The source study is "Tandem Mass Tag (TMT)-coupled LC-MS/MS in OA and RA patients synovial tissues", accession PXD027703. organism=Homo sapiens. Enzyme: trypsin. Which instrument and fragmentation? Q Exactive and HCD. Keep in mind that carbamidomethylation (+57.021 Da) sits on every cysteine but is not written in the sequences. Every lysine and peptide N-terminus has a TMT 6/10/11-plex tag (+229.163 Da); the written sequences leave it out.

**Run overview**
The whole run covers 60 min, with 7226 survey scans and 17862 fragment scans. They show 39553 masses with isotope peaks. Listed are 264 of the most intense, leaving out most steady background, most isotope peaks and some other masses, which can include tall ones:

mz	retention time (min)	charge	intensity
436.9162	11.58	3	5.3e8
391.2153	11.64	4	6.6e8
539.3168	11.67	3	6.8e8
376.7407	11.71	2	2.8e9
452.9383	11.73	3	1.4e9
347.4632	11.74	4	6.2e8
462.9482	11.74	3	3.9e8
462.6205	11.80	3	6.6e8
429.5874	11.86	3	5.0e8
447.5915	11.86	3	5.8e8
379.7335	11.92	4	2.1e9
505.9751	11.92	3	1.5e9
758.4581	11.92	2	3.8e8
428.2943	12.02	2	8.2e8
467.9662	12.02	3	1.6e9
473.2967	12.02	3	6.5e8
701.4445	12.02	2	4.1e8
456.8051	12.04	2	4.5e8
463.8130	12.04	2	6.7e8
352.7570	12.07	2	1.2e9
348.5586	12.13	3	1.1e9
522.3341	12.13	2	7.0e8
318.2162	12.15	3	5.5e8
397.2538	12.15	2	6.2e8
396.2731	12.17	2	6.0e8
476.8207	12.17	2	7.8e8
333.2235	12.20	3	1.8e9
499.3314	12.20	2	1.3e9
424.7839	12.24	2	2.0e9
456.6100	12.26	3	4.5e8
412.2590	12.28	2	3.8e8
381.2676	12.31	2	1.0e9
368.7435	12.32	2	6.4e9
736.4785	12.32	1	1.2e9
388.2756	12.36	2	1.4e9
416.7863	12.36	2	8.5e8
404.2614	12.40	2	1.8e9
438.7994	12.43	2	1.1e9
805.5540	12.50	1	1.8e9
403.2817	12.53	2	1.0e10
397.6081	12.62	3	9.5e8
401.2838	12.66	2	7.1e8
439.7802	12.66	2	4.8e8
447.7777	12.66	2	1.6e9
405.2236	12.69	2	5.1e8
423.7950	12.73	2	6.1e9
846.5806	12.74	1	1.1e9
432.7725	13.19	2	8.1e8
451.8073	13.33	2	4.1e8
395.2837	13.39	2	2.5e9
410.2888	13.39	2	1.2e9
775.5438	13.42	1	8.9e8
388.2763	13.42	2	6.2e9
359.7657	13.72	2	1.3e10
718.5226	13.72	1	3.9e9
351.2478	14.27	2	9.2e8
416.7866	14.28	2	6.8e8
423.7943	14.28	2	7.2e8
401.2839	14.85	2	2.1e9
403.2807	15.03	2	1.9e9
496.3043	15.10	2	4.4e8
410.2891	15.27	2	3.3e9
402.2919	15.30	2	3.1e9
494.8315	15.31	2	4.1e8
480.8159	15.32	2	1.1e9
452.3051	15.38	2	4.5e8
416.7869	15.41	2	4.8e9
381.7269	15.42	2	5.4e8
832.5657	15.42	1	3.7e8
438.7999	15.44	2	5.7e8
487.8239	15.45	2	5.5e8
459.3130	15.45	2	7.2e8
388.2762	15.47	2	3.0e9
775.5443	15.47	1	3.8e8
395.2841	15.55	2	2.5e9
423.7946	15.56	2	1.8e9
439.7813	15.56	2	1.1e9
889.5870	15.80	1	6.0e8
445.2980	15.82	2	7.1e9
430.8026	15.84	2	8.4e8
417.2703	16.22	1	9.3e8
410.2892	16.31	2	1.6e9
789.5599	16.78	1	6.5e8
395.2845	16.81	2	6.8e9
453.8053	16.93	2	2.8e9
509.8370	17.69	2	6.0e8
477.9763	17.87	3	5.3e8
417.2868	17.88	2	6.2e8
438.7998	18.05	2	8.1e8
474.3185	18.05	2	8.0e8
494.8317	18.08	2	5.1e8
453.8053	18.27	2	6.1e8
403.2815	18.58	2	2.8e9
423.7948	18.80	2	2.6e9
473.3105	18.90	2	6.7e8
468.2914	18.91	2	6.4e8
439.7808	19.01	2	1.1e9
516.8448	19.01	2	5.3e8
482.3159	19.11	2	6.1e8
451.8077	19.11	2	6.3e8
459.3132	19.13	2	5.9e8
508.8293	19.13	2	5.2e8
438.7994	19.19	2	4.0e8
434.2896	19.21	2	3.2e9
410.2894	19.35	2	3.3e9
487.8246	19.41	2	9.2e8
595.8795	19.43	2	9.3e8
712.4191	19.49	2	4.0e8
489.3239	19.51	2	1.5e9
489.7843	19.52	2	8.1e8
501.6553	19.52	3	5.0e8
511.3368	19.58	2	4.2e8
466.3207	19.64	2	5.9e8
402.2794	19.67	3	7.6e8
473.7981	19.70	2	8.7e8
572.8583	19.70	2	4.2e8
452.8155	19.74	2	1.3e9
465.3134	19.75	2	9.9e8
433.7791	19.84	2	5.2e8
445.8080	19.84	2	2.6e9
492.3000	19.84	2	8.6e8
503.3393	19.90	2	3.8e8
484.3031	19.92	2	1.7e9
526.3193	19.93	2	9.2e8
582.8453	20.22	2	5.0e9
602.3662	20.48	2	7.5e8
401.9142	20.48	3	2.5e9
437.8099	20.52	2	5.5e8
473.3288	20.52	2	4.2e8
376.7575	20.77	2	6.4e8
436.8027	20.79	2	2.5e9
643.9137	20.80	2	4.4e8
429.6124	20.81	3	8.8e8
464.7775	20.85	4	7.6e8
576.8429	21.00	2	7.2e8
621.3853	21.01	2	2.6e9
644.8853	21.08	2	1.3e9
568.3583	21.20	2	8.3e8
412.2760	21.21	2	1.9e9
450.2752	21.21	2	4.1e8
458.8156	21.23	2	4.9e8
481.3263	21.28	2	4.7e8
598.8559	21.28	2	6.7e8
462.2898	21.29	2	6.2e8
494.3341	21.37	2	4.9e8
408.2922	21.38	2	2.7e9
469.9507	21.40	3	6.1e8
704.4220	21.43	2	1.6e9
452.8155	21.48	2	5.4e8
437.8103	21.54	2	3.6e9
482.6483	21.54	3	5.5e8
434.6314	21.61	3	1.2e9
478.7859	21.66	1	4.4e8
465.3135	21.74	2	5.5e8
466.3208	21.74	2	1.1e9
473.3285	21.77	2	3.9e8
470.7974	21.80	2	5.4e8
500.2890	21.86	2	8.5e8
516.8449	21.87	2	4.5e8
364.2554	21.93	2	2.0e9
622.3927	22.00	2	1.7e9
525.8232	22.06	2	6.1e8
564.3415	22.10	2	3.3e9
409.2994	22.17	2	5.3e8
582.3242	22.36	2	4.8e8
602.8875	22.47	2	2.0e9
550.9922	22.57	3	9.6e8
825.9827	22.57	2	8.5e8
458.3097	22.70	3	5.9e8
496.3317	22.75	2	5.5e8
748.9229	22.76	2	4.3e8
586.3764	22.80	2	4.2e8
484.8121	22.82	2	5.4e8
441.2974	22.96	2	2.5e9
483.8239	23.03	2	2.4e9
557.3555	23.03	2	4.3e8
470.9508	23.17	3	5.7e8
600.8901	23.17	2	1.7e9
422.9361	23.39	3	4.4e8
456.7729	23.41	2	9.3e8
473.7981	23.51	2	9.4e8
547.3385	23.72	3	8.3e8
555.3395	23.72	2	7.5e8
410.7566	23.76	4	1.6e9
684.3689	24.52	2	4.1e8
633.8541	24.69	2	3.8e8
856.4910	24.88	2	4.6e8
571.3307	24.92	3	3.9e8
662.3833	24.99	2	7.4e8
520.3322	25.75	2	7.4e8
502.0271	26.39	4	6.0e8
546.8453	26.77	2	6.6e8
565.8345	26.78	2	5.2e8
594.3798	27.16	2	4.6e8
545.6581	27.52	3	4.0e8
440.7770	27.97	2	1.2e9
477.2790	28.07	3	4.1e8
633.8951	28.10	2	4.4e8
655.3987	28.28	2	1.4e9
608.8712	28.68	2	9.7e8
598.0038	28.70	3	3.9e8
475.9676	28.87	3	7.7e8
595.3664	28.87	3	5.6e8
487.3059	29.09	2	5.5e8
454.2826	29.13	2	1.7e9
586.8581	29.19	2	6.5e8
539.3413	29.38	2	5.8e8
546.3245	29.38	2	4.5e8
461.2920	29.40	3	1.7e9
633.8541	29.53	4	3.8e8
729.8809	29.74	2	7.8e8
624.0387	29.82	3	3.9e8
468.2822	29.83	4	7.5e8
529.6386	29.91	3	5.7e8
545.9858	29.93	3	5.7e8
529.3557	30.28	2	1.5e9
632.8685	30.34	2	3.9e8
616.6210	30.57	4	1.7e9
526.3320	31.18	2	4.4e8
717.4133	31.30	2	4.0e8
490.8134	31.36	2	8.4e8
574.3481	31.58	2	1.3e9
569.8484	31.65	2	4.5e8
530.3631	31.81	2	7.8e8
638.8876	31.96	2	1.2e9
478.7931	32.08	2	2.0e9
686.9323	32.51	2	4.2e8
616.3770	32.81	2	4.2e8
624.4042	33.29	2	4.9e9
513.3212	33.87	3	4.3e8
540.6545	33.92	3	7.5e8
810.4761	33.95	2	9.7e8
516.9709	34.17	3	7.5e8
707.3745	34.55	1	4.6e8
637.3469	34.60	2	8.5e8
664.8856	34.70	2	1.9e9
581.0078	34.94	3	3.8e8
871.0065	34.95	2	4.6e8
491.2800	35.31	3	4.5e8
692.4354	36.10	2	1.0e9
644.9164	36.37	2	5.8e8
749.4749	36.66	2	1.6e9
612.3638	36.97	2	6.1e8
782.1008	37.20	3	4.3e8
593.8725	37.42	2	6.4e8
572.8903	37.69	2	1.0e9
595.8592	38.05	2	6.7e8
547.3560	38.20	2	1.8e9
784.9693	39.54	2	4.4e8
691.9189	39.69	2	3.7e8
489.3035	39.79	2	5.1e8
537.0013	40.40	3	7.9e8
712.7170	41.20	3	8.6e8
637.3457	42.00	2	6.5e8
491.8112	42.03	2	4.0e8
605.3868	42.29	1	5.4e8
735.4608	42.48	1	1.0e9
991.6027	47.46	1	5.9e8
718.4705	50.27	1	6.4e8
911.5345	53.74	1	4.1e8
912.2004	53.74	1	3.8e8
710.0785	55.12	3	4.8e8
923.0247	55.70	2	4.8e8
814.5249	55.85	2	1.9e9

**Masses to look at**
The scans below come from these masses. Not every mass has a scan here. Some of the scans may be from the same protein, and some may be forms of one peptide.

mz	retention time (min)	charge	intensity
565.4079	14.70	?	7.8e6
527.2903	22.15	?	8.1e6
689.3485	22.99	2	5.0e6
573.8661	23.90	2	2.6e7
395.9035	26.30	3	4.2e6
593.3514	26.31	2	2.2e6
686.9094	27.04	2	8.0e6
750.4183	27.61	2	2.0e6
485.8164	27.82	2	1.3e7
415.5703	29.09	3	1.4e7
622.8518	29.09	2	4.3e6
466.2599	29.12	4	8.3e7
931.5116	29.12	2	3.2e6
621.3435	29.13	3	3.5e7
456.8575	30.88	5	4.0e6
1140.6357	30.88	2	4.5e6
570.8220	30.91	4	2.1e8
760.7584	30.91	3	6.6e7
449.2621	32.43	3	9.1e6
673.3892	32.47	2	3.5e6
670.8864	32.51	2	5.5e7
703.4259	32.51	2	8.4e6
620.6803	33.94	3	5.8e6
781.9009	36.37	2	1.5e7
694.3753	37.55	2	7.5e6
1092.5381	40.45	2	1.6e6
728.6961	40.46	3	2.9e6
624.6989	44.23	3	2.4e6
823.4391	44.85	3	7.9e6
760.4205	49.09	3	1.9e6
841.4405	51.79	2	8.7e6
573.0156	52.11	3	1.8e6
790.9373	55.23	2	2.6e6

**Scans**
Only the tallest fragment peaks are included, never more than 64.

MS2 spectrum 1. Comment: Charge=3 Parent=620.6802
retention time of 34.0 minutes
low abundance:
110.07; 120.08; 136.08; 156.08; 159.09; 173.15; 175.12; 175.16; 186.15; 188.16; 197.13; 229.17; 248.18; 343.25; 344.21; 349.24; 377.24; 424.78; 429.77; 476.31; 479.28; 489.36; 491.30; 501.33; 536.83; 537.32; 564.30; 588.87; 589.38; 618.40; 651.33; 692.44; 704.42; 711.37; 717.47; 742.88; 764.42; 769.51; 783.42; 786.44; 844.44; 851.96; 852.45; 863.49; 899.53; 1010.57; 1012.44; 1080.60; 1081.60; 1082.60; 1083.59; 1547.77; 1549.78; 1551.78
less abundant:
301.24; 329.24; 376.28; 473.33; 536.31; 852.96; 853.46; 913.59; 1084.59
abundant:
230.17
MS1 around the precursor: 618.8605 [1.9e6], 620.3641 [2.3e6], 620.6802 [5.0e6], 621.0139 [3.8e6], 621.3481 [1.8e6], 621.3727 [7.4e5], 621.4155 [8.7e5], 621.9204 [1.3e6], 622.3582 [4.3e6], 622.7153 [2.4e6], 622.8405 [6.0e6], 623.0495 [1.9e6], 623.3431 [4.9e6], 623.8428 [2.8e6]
Plausible peptides:
1. NYGFWDKDK, very strong
Protein: Hyaluronan and proteoglycan link protein 1 (HAPLN1, P10915)
Marked peaks: 120.08 immonium F, 136.08 immonium Y, 159.09 immonium W, 230.17 tag ion, 344.21 b1, 376.28 y1, 424.78 y3 2+, 479.28 a2, 491.30 y2, 536.31 a3, 564.30 b3, 711.37 b4, 742.88 b8 2+

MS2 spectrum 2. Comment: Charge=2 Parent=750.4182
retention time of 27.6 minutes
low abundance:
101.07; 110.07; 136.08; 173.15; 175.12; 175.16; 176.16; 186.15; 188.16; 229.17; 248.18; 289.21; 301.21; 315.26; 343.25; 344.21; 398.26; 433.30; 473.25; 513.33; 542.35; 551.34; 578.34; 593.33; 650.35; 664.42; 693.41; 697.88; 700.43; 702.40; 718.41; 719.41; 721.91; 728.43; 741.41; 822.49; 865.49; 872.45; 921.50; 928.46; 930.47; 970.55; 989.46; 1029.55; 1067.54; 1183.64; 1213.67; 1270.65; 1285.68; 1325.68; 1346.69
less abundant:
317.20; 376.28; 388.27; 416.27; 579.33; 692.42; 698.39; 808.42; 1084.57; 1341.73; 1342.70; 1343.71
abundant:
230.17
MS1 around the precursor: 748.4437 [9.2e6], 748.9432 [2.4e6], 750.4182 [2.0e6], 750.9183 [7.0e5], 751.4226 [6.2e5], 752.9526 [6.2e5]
Plausible peptides:
1. SVYLGTGCGK, very strong
Protein: CDKN2A-interacting protein (CDKN2AIP, Q9NXV6)
Marked peaks: 136.08 immonium Y, 230.17 tag ion, 289.21 a1, 317.20 b1, 376.28 y1, 388.27 a2, 398.26 b2-H2O, 416.27 b2, 433.30 y2, 551.34 a3, 579.33 b3, 593.33 y3, 650.35 y4, 692.42 b4, 741.41 prec-H2O 2+, 808.42 y6, 921.50 y7, 1067.54 b8, 1084.57 y8, 1183.64 y9

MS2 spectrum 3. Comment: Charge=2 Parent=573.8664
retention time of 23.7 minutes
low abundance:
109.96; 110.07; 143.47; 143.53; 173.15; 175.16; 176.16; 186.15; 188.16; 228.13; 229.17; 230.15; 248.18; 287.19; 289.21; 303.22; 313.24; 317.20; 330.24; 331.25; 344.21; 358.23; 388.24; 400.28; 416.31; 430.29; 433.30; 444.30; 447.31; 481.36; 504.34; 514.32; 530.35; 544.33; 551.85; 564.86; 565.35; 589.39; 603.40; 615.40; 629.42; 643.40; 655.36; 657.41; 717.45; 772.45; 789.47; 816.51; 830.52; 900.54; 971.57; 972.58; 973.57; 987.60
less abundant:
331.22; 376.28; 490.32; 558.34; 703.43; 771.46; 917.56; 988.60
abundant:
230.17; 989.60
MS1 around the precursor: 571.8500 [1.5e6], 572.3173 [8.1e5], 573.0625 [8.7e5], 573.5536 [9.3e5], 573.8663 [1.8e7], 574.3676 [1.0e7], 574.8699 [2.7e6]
Plausible peptides:
1. TVNLGGK, moderate
2. TGVAVNK, very weak
Protein: 5-oxoprolinase (OPLAH, O14841), if the peptide is right
Marked peaks under the best match: 228.13 internal LGG, 230.17 tag ion, 303.22 a1, 331.22 b1, 376.28 y1, 430.29 b2, 433.30 y2, 490.32 y3, 544.33 b3, 564.86 prec-H2O 2+, 565.35 prec-NH3 2+, 603.40 y4, 629.42 a4, 657.41 b4, 717.45 y5, 771.46 b6, 816.51 y6

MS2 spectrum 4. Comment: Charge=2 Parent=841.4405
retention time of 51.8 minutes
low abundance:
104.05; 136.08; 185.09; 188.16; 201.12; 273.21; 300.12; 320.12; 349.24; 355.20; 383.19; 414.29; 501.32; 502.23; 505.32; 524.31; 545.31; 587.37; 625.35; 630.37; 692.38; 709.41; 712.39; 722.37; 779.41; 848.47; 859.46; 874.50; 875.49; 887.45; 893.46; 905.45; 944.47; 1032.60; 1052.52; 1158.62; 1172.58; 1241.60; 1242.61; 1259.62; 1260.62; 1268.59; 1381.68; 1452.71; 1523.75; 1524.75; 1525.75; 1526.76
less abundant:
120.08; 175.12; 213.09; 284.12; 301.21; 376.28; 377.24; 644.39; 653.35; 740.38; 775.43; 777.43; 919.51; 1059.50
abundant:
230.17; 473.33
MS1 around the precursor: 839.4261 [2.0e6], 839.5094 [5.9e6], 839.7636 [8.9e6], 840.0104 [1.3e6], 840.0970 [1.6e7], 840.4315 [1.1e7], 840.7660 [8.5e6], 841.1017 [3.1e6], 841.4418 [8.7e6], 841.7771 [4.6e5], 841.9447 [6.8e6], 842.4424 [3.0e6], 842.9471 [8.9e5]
Plausible peptides:
1. ALSEFAALMNTER, very strong
Protein: CD109 antigen (CD109, Q6YHK3)
Marked peaks: 104.05 immonium M, 120.08 immonium F, 175.12 y1, 230.17 tag ion, 273.21 a1, 301.21 b1, 414.29 b2, 473.33 a3, 501.32 b3, 502.23 y4-NH3, 630.37 b4, 777.43 b5, 848.47 b6, 905.45 y8, 919.51 b7, 1032.60 b8, 1052.52 y9, 1268.59 y11, 1381.68 y12

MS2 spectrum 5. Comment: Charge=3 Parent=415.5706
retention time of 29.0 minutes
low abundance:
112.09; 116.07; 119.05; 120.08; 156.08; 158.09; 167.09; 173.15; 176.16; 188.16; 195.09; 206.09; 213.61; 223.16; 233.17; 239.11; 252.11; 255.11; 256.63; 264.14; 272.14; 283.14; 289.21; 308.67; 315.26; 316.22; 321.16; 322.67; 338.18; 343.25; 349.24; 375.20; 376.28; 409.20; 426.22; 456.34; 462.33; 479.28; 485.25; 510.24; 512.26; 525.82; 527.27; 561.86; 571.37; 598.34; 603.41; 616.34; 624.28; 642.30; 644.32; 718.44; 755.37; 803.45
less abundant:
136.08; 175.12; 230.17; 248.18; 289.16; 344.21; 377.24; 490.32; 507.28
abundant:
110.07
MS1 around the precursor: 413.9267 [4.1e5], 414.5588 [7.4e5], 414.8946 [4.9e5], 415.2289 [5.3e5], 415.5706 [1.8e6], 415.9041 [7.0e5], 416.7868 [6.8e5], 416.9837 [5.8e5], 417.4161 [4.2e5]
Plausible peptides:
1. FLIDTHNR, very strong
Protein: CD109 antigen (CD109, Q6YHK3)
Marked peaks: 110.07 immonium H, 112.09 immonium R-NH3, 120.08 immonium F, 158.09 y1-NH3, 175.12 y1, 213.61 y3 2+, 230.17 tag ion, 239.11 internal TH, 252.11 internal HN, 264.14 y4 2+, 272.14 y2-NH3, 289.16 y2, 349.24 a1, 377.24 b1, 409.20 y3-NH3, 426.22 y3, 462.33 a2, 490.32 b2, 510.24 y4-NH3, 527.27 y4, 603.41 b3, 624.28 y5-H2O, 642.30 y5, 718.44 b4

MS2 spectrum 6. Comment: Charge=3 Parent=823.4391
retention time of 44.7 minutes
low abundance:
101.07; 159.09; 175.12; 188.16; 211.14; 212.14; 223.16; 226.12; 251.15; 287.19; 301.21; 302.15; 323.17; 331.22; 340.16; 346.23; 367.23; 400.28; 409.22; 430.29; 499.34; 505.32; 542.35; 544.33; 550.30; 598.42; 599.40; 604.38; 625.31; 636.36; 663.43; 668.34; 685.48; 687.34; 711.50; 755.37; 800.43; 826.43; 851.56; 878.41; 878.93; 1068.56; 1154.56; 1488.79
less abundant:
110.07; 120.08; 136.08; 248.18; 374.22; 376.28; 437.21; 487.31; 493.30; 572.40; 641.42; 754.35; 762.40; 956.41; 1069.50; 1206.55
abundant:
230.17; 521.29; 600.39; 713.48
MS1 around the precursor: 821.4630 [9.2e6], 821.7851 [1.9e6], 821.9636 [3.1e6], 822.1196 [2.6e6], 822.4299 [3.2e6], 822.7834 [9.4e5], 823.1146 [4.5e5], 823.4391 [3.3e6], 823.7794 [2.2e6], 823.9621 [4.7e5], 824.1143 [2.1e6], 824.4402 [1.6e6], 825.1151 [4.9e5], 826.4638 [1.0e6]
Plausible peptides:
1. TVGLLPPQNIHISDEWYTR, strong
Protein: Collagen alpha-1(XII) chain (COL12A1, Q99715)
Marked peaks: 101.07 immonium Q, 110.07 immonium H, 136.08 immonium Y, 159.09 immonium W, 175.12 y1, 211.14 internal LP, 223.16 internal IH-CO, 226.12 internal PQ, 230.17 tag ion, 251.15 internal IH, 323.17 internal PPQ, 331.22 b1, 340.16 internal PQN, 430.29 b2, 437.21 internal PPQN, 487.31 b3, 550.30 internal PPQNI, 572.40 a4, 600.39 b4, 625.31 y4, 685.48 a5, 713.48 b5, 754.35 y5, 956.41 y7, 1069.50 y8, 1206.55 y9

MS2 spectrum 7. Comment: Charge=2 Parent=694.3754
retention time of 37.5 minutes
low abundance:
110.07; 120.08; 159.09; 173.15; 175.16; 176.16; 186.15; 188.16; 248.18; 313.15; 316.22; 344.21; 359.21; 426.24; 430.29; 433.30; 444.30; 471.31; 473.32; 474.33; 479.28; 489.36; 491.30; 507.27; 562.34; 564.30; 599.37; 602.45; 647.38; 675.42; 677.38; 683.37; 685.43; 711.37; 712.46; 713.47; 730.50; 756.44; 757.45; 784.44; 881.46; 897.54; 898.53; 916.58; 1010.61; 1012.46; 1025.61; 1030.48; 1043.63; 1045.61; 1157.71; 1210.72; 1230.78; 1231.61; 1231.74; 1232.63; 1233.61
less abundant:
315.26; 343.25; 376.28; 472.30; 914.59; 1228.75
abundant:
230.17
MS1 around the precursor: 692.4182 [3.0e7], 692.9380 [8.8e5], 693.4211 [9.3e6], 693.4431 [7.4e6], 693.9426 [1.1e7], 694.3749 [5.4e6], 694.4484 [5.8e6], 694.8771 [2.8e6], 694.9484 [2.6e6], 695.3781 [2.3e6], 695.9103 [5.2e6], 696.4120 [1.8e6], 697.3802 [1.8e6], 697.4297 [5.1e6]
Compared with scan 1, this peptide measures about 472.28 Da lighter. Shared peaks include that scan's b1, b3, b4, y1 and y2.
Plausible peptides:
1. NYGFWDK, very strong
Protein: Hyaluronan and proteoglycan link protein 1 (HAPLN1, P10915)
Marked peaks: 120.08 immonium F, 159.09 immonium W, 230.17 tag ion, 316.22 a1, 344.21 b1, 376.28 y1, 479.28 a2, 491.30 y2, 507.27 b2, 564.30 b3, 677.38 y3, 683.37 a4, 711.37 b4, 881.46 y5, 1012.46 b6

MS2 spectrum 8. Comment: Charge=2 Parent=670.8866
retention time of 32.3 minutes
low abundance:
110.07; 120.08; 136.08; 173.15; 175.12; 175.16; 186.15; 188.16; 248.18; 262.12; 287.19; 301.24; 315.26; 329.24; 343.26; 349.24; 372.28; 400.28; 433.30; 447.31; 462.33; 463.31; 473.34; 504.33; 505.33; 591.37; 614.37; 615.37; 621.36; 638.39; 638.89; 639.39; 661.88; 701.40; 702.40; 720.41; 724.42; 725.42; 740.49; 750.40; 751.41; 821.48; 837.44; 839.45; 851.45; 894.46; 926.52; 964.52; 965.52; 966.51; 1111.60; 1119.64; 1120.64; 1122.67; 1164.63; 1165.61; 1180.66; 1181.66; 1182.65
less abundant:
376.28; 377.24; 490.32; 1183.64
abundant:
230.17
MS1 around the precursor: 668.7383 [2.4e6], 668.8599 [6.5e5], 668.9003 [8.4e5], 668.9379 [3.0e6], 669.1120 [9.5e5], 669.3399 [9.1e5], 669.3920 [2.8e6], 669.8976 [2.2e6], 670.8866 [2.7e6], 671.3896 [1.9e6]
Plausible peptides:
1. FIMESGAK, very strong
Protein: Small ribosomal subunit protein uS3 (RPS3, P23396)
Marked peaks: 120.08 immonium F, 230.17 tag ion, 349.24 a1, 376.28 y1, 377.24 b1, 447.31 y2, 462.33 a2, 490.32 b2, 504.33 y3, 591.37 y4, 621.36 b3, 661.88 prec-H2O 2+, 702.40 y5-H2O, 720.41 y5, 837.44 b5, 851.45 y6, 894.46 b6, 964.52 y7

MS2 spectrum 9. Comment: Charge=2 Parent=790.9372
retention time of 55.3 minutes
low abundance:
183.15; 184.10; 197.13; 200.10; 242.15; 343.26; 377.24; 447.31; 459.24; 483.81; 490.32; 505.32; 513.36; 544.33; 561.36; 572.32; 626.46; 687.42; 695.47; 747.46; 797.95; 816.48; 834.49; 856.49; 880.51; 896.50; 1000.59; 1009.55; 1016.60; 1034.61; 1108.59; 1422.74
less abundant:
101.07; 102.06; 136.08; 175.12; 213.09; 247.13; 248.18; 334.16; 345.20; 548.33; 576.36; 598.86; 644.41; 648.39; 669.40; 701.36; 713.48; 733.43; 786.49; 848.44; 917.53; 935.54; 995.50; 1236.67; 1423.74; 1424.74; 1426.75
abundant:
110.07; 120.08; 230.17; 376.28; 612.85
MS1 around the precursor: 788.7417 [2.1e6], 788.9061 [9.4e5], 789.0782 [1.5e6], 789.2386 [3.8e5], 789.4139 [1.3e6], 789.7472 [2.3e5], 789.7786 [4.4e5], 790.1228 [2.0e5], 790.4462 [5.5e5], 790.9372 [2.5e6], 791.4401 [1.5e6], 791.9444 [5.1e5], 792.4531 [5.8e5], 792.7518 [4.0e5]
Plausible peptides:
1. DNLEFFLAGIGR, very strong
Protein: Fatty acid synthase (FASN, P49327)
Marked peaks: 102.06 immonium E, 120.08 immonium F, 175.12 y1, 230.17 tag ion, 242.15 internal LAG, 345.20 b1, 459.24 b2, 544.33 a3, 572.32 b3, 701.36 b4, 733.43 y7, 848.44 b5, 880.51 y8, 995.50 b6, 1009.55 y9, 1108.59 b7

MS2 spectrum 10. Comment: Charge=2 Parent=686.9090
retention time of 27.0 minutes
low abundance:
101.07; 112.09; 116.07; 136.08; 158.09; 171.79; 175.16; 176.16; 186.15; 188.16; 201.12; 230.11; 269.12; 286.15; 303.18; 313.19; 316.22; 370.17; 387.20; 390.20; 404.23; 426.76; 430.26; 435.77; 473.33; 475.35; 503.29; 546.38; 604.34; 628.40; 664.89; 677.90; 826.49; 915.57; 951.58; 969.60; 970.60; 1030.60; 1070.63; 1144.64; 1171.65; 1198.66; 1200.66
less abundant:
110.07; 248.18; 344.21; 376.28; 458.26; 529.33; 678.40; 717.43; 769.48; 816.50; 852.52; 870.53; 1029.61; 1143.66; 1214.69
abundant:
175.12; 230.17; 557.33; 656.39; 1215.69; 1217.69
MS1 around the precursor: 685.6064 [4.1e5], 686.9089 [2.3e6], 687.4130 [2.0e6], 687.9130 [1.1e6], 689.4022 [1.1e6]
Plausible peptides:
1. NNVVITVTQR, very strong
Protein: CD109 antigen (CD109, Q6YHK3)
Marked peaks: 101.07 immonium Q, 112.09 immonium R-NH3, 158.09 y1-NH3, 175.12 y1, 201.12 internal TV, 230.11 internal TQ, 230.17 tag ion, 286.15 y2-NH3, 303.18 y2, 313.19 internal NVV, 316.22 a1, 344.21 b1, 387.20 y3-NH3, 404.23 y3, 430.26 a2, 458.26 b2, 503.29 y4, 529.33 a3, 557.33 b3, 604.34 y5, 628.40 a4, 656.39 b4, 678.40 prec-NH3 2+, 717.43 y6, 769.48 b5, 816.50 y7, 852.52 b6-H2O, 870.53 b6, 915.57 y8, 951.58 b7-H2O, 969.60 b7, 970.60 b7 isotope, 1029.61 y9, 1070.63 b8

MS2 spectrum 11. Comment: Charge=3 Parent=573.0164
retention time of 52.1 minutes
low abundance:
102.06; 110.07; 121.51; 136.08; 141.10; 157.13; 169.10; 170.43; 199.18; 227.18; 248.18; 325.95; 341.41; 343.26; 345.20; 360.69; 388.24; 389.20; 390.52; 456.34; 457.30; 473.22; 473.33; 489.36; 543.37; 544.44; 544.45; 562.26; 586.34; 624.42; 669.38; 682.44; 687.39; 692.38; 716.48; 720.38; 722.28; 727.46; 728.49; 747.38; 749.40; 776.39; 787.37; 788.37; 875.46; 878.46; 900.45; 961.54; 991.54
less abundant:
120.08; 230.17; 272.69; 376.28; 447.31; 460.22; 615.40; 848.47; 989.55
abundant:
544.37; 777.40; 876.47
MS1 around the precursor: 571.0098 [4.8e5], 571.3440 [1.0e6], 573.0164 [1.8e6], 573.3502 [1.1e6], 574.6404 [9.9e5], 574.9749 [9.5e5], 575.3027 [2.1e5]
Plausible peptides:
1. DDLFGVILAPAK, very strong
Protein: Solute carrier family 12 member 9 (SLC12A9, Q9BXP2)
Marked peaks: 120.08 immonium F, 141.10 internal AP-CO, 169.10 internal AP, 199.18 internal IL-CO, 227.18 internal IL, 230.17 tag ion, 272.69 y3 2+, 345.20 b1, 376.28 y1, 447.31 y2, 460.22 b2, 544.37 y3, 615.40 y4, 692.38 a4, 720.38 b4, 728.49 y5, 749.40 a5, 777.40 b5, 848.47 a6, 876.47 b6, 989.55 b7

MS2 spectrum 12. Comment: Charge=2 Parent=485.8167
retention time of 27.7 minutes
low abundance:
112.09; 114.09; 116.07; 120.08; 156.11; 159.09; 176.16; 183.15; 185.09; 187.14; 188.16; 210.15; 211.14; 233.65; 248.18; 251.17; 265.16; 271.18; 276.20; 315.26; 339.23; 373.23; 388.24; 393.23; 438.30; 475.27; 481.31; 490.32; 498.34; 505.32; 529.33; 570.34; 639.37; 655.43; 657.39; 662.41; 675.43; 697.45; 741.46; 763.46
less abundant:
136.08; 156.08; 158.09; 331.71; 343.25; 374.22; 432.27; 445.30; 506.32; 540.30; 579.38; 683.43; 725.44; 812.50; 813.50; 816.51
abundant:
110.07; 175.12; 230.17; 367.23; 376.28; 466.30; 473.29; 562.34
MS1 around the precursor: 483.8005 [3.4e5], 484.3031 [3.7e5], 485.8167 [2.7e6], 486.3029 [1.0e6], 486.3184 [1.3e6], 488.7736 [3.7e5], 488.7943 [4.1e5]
Plausible peptides:
1. GSVPILR, strong
Protein: Protein 4.2 (EPB42, P16452)
Marked peaks: 112.09 immonium R-NH3, 158.09 y1-NH3, 175.12 y1, 230.17 tag ion, 271.18 y2-NH3, 374.22 b2, 445.30 a3, 473.29 b3, 481.31 y4-NH3, 498.34 y4, 570.34 b4, 655.43 a5, 683.43 b5

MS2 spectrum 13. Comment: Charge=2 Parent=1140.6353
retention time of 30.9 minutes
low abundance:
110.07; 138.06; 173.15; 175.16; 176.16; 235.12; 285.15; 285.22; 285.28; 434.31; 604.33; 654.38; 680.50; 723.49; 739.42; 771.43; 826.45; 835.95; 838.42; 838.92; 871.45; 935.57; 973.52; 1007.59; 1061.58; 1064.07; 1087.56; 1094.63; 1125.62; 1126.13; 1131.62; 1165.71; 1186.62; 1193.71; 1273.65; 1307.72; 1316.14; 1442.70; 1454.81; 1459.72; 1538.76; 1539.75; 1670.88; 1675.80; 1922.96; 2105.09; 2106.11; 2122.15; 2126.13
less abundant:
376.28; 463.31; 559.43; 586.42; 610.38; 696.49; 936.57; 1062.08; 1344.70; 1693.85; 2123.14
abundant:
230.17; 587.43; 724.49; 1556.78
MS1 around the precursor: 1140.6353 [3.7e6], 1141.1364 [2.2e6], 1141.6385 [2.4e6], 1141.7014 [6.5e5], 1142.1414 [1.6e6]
Plausible peptides:
1. KHPDASVNFSEFSK, very strong
Protein: High mobility group protein B1 (HMGB1, P09429)
Marked peaks: 110.07 immonium H, 230.17 tag ion, 235.12 internal HP, 376.28 y1, 463.31 y2, 559.43 a1, 587.43 b1, 610.38 y3, 654.38 b8 2+, 696.49 a2, 724.49 b2, 739.42 y4, 771.43 b10 2+, 826.45 y5, 835.95 b11 2+, 838.42 y13-H2O 2+, 838.92 y13-NH3 2+, 936.57 b4, 973.52 y6, 1007.59 b5, 1087.56 y7, 1094.63 b6, 1131.62 prec-H2O 2+, 1165.71 a7, 1186.62 y8, 1193.71 b7, 1273.65 y9, 1344.70 y10, 1442.70 y11-NH3, 1454.81 b9, 1459.72 y11, 1538.76 y12-H2O, 1539.75 y12-NH3, 1556.78 y12, 1670.88 b11, 1675.80 y13-H2O, 1693.85 y13

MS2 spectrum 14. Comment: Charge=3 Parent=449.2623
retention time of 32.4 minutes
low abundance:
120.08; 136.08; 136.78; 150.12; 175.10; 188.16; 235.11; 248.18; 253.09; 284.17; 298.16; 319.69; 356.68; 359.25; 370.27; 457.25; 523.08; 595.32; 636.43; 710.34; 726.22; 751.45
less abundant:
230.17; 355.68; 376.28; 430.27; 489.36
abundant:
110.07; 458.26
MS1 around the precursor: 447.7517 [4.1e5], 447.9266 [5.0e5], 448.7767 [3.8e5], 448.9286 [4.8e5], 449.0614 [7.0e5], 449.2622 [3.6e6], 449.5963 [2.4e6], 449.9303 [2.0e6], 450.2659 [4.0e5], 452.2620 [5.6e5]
Plausible peptides:
1. PMHDFLK, very strong
Protein: Surfeit locus protein 4 (SURF4, O15260)
Marked peaks: 110.07 immonium H, 120.08 immonium F, 230.17 tag ion, 253.09 internal HD, 298.16 b3 2+, 355.68 b4 2+, 359.25 y1-NH3, 376.28 y1, 430.27 a2, 458.26 b2, 489.36 y2, 595.32 b3, 636.43 y3, 710.34 b4, 751.45 y4

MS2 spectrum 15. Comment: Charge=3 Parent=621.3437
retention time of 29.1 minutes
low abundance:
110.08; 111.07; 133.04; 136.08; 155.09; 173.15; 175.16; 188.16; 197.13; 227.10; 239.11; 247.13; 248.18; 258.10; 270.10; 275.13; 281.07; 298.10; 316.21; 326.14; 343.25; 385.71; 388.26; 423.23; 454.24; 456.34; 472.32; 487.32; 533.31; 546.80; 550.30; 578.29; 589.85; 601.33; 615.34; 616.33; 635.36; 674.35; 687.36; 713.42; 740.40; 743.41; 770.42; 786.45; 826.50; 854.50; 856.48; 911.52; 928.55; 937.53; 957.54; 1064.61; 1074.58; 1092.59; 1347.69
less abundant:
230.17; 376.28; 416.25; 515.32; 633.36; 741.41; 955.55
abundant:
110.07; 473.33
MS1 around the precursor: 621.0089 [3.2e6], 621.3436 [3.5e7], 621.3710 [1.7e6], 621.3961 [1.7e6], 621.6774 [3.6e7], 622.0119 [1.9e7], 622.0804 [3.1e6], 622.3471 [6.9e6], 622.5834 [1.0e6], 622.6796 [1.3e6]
Plausible peptides:
1. WVPEITHHCPK, very strong
Protein: Cell division control protein 42 homolog (CDC42, P60953)
Marked peaks: 110.07 immonium H, 133.04 immonium C(cam), 197.13 internal VP, 227.10 internal PE, 230.17 tag ion, 239.11 internal TH, 247.13 internal HH-CO, 270.10 internal HC-CO, 275.13 internal HH, 298.10 internal HC, 376.28 y1, 385.71 y4 2+, 388.26 a1, 416.25 b1, 454.24 y5 2+, 473.33 y2, 487.32 a2, 515.32 b2, 546.80 b7 2+, 578.29 internal PEITH, 615.34 b8 2+, 616.33 y3-NH3, 633.36 y3, 674.35 y9 2+, 713.42 a4, 741.41 b4, 770.42 y4, 826.50 a5, 854.50 b5, 937.53 b6-H2O, 955.55 b6, 1064.61 a7, 1092.59 b7, 1347.69 y9

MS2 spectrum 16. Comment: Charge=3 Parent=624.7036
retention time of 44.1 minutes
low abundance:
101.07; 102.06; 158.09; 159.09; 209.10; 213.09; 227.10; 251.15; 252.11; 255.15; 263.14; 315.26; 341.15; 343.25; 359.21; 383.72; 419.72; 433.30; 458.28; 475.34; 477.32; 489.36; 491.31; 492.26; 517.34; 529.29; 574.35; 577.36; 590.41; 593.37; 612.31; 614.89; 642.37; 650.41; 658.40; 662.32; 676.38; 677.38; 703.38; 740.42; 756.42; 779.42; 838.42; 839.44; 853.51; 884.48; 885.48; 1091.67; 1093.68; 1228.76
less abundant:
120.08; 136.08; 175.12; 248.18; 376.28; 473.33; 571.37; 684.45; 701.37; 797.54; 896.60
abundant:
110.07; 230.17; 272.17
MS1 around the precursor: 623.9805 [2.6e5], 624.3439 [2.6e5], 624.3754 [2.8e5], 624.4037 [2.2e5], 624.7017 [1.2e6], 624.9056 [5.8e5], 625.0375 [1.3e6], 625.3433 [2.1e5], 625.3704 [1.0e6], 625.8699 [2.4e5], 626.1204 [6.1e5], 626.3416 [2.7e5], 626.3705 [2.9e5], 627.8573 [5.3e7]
Plausible peptides:
1. EVLLLVHNLPQDPR, very strong
Protein: Cell adhesion molecule CEACAM8 (CEACAM8, P31997)
Marked peaks: 101.07 immonium Q, 102.06 immonium E, 110.07 immonium H, 158.09 y1-NH3, 175.12 y1, 213.09 internal DP, 230.17 tag ion, 252.11 internal HN, 255.15 y2-NH3, 272.17 y2, 341.15 internal PQD, 359.21 b1, 458.28 b2, 517.34 b7 2+, 571.37 b3, 574.35 b8 2+, 612.31 y5, 642.37 y11-H2O 2+, 684.45 b4, 797.54 b5, 839.44 y7, 896.60 b6

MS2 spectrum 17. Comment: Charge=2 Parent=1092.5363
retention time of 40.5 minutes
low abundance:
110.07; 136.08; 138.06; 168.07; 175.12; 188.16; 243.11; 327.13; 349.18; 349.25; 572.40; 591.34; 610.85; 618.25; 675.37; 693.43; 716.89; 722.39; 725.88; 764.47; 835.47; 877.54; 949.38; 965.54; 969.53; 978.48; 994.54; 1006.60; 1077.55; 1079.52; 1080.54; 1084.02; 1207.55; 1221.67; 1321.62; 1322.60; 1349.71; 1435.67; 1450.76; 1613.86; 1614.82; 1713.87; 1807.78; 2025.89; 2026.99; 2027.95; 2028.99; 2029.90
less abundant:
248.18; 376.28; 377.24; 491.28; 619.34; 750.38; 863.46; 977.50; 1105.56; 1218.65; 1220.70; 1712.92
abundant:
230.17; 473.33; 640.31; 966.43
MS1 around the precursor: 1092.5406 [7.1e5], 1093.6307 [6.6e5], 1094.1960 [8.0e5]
Plausible peptides:
1. FNQMLNQIPNDYQSSR, very strong
Protein: Collagen alpha-1(XII) chain (COL12A1, Q99715)
Marked peaks: 136.08 immonium Y, 175.12 y1, 230.17 tag ion, 327.13 internal PND, 349.18 y3, 349.25 a1, 377.24 b1, 491.28 b2, 591.34 a3, 618.25 internal PNDYQ, 619.34 b3, 640.31 y5, 722.39 a4, 750.38 b4, 835.47 a5, 863.46 b5, 966.43 y8, 977.50 b6, 1079.52 y9, 1084.02 prec-NH3 2+, 1105.56 b7, 1218.65 b8, 1321.62 y11

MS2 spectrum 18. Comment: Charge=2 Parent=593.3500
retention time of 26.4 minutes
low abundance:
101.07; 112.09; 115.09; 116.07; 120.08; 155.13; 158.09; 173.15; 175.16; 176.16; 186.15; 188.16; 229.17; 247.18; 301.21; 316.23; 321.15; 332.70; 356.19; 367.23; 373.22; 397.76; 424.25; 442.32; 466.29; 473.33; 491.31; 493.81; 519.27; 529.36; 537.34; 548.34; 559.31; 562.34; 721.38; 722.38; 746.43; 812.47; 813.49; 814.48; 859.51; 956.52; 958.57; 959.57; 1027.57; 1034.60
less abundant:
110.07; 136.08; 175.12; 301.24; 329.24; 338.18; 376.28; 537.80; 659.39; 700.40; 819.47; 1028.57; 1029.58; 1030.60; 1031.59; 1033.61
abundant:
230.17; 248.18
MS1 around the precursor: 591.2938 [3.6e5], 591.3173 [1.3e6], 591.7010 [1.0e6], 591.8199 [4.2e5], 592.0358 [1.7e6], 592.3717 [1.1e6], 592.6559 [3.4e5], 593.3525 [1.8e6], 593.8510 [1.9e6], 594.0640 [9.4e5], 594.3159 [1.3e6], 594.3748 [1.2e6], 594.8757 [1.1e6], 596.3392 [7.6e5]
Plausible peptides:
1. HGLYLPTR, very strong
Protein: Fatty acid synthase (FASN, P49327)
Marked peaks: 110.07 immonium H, 112.09 immonium R-NH3, 136.08 immonium Y, 158.09 y1-NH3, 175.12 y1, 230.17 tag ion, 356.19 y3-NH3, 367.23 b1, 373.22 y3, 424.25 b2, 537.34 b3, 700.40 b4, 813.49 b5, 819.47 y7

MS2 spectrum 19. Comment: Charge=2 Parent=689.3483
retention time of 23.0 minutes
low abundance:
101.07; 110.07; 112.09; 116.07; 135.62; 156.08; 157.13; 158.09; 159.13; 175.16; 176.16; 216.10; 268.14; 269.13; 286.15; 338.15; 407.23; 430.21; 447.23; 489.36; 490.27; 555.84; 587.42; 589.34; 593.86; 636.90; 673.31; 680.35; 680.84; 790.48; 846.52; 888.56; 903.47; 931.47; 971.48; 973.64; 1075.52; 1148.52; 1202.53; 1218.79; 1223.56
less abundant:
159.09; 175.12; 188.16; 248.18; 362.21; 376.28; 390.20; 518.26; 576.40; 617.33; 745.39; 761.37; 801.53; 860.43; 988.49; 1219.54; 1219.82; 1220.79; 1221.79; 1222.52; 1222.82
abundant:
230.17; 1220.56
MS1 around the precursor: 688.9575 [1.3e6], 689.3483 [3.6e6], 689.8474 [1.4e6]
Plausible peptides:
1. CQVAGWGSQR, very strong
Protein: Azurocidin (AZU1, P20160)
Marked peaks: 101.07 immonium Q, 112.09 immonium R-NH3, 158.09 y1-NH3, 159.09 immonium W, 175.12 y1, 230.17 tag ion, 286.15 y2-NH3, 362.21 a1, 390.20 b1, 430.21 y4-NH3, 447.23 y4, 490.27 a2, 518.26 b2, 589.34 a3, 617.33 b3, 673.31 y6-NH3, 680.35 prec-H2O 2+, 680.84 prec-NH3 2+, 745.39 b5, 761.37 y7, 860.43 y8, 903.47 a6, 931.47 b6, 971.48 b7-NH3, 988.49 b7, 1075.52 b8

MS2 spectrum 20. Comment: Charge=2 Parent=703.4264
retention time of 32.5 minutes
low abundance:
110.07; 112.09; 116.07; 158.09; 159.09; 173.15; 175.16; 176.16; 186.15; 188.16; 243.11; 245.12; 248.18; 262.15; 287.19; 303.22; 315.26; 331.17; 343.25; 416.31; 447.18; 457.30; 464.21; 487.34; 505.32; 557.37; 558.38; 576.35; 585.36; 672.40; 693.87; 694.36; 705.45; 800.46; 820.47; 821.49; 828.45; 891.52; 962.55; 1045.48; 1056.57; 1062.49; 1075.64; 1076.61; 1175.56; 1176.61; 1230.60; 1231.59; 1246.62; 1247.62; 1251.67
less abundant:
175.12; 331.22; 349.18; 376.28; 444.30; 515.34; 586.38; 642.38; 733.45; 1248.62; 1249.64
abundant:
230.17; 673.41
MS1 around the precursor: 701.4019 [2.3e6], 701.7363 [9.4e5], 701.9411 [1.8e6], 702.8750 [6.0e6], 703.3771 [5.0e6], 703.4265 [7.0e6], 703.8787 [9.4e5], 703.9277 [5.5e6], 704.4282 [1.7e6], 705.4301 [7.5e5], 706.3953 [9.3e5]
Plausible peptides:
1. TLAAFPAEK, very strong
Protein: Serine/threonine-protein phosphatase CPPED1 (CPPED1, Q9BRF8)
Marked peaks: 230.17 tag ion, 303.22 a1, 331.22 b1, 376.28 y1, 416.31 a2, 444.30 b2, 487.34 a3, 505.32 y2, 515.34 b3, 558.38 a4, 576.35 y3, 586.38 b4, 673.41 y4, 705.45 a5, 733.45 b5, 891.52 y6, 962.55 y7, 1075.64 y8
Looks chimeric with: INQGWLDSSR (2+, m/z 702.88): 175.12 y1, 262.15 y2, 349.18 y3, 457.30 b2, 464.21 y4, 642.38 b4, 828.45 b5, 1056.57 b7, 1062.49 y9

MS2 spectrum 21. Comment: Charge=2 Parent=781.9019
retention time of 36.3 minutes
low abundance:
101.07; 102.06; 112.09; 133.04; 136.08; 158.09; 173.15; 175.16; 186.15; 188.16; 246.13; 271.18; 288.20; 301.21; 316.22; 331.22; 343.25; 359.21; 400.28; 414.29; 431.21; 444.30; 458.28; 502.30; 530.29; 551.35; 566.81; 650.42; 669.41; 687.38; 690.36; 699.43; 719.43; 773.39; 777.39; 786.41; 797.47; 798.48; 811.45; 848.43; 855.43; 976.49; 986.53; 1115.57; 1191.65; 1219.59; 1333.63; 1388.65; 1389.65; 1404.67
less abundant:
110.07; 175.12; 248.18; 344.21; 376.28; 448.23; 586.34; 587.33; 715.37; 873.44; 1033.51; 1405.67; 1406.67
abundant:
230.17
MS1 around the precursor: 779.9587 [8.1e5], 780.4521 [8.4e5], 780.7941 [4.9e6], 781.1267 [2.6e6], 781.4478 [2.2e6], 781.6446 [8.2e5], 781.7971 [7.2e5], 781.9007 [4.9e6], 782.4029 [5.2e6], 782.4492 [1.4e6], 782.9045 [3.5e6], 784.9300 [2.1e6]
Plausible peptides:
1. NWGQASLECLR, very strong
Protein: Macrophage mannose receptor 1 (MRC1, P22897)
Marked peaks: 101.07 immonium Q, 102.06 immonium E, 112.09 immonium R-NH3, 133.04 immonium C(cam), 158.09 y1-NH3, 175.12 y1, 230.17 tag ion, 271.18 y2-NH3, 288.20 y2, 316.22 a1, 344.21 b1, 431.21 y3-NH3, 448.23 y3, 502.30 a2, 530.29 b2, 687.38 a4, 690.36 y5, 715.37 b4, 773.39 prec-NH3 2+, 777.39 y6, 786.41 b5, 848.43 y7, 855.43 b6-H2O, 873.44 b6, 976.49 y8, 986.53 b7, 1033.51 y9, 1115.57 b8, 1219.59 y10

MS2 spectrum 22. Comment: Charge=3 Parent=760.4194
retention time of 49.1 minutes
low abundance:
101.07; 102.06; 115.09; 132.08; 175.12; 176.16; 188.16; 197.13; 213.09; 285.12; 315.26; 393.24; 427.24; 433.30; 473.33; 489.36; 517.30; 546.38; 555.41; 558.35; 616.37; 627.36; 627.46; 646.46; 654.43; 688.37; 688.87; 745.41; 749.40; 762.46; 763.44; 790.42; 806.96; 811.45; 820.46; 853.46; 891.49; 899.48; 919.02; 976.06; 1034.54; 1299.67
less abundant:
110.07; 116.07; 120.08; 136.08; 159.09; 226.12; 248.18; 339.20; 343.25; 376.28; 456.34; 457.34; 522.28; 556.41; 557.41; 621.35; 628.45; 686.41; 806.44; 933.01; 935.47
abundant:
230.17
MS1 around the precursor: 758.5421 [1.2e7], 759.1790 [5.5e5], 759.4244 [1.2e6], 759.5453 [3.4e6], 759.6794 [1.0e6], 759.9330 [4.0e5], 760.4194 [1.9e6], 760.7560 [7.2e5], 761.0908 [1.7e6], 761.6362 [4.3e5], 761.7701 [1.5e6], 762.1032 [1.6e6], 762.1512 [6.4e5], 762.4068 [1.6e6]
Plausible peptides:
1. YEVQGEVFTKPQLWP, very strong
Protein: C-reactive protein (CRP, P02741)
Marked peaks: 101.07 immonium Q, 102.06 immonium E, 116.07 y1, 120.08 immonium F, 136.08 immonium Y, 159.09 immonium W, 230.17 tag ion, 339.20 internal PQL, 393.24 b1, 522.28 b2, 621.35 b3, 749.40 b4, 820.46 b10 2+, 933.01 b12 2+, 935.47 b6, 1034.54 b7

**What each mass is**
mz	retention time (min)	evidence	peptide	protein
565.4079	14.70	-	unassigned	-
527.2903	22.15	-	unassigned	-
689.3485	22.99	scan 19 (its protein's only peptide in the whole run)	CQVAGWGSQR	AZU1 (rests on one peptide)
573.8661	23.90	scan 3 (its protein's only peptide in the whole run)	TVNLGGK (uncertain)	OPLAH, if the peptide is right (rests on one peptide)
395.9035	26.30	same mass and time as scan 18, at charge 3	HGLYLPTR	FASN
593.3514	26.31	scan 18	HGLYLPTR	FASN
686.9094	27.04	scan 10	NNVVITVTQR	CD109
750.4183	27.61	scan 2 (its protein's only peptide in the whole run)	SVYLGTGCGK	CDKN2AIP (rests on one peptide)
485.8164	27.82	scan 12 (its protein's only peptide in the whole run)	GSVPILR	EPB42 (rests on one peptide)
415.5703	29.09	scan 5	FLIDTHNR	CD109
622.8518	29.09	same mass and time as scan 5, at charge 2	FLIDTHNR	CD109
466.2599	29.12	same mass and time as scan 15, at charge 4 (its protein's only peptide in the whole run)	WVPEITHHCPK	CDC42 (rests on one peptide)
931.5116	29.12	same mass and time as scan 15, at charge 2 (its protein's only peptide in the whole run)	WVPEITHHCPK	CDC42 (rests on one peptide)
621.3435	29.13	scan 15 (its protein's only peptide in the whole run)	WVPEITHHCPK	CDC42 (rests on one peptide)
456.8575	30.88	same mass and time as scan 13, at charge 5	KHPDASVNFSEFSK	HMGB1
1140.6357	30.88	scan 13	KHPDASVNFSEFSK	HMGB1
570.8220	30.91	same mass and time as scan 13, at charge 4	KHPDASVNFSEFSK	HMGB1
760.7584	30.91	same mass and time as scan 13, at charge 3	KHPDASVNFSEFSK	HMGB1
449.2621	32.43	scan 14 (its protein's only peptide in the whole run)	PMHDFLK	SURF4 (rests on one peptide)
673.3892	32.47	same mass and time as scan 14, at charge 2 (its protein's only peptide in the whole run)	PMHDFLK	SURF4 (rests on one peptide)
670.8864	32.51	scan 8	FIMESGAK	RPS3
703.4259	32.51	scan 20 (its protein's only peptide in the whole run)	TLAAFPAEK	CPPED1 (rests on one peptide)
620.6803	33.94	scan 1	NYGFWDKDK	HAPLN1
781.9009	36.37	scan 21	NWGQASLECLR	MRC1
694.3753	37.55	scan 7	NYGFWDK	HAPLN1
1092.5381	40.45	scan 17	FNQMLNQIPNDYQSSR	COL12A1
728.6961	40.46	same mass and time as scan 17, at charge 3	FNQMLNQIPNDYQSSR	COL12A1
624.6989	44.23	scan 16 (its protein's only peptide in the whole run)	EVLLLVHNLPQDPR	CEACAM8 (rests on one peptide)
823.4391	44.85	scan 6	TVGLLPPQNIHISDEWYTR	COL12A1
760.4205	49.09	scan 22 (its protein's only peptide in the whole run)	YEVQGEVFTKPQLWP	CRP (rests on one peptide)
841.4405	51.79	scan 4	ALSEFAALMNTER	CD109
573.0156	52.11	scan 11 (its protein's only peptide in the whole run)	DDLFGVILAPAK	SLC12A9 (rests on one peptide)
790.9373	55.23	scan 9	DNLEFFLAGIGR	FASN

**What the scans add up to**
- Scans 1 and 7: 2 peptides of Hyaluronan and proteoglycan link protein 1 (HAPLN1, P10915). These scans cover residues 237-245 of its 354 residues.
- Scans 4, 5 and 10: 3 peptides of CD109 antigen (CD109, Q6YHK3). These scans cover residues 387-396, 1190-1202 and 1220-1227 of its 1445 residues.
- Scans 6 and 17: 2 peptides of Collagen alpha-1(XII) chain (COL12A1, Q99715). These scans cover residues 2113-2131 and 2923-2938 of its 3063 residues.
- Scans 9 and 18: 2 peptides of Fatty acid synthase (FASN, P49327). These scans cover residues 791-802 and 1044-1051 of its 2511 residues.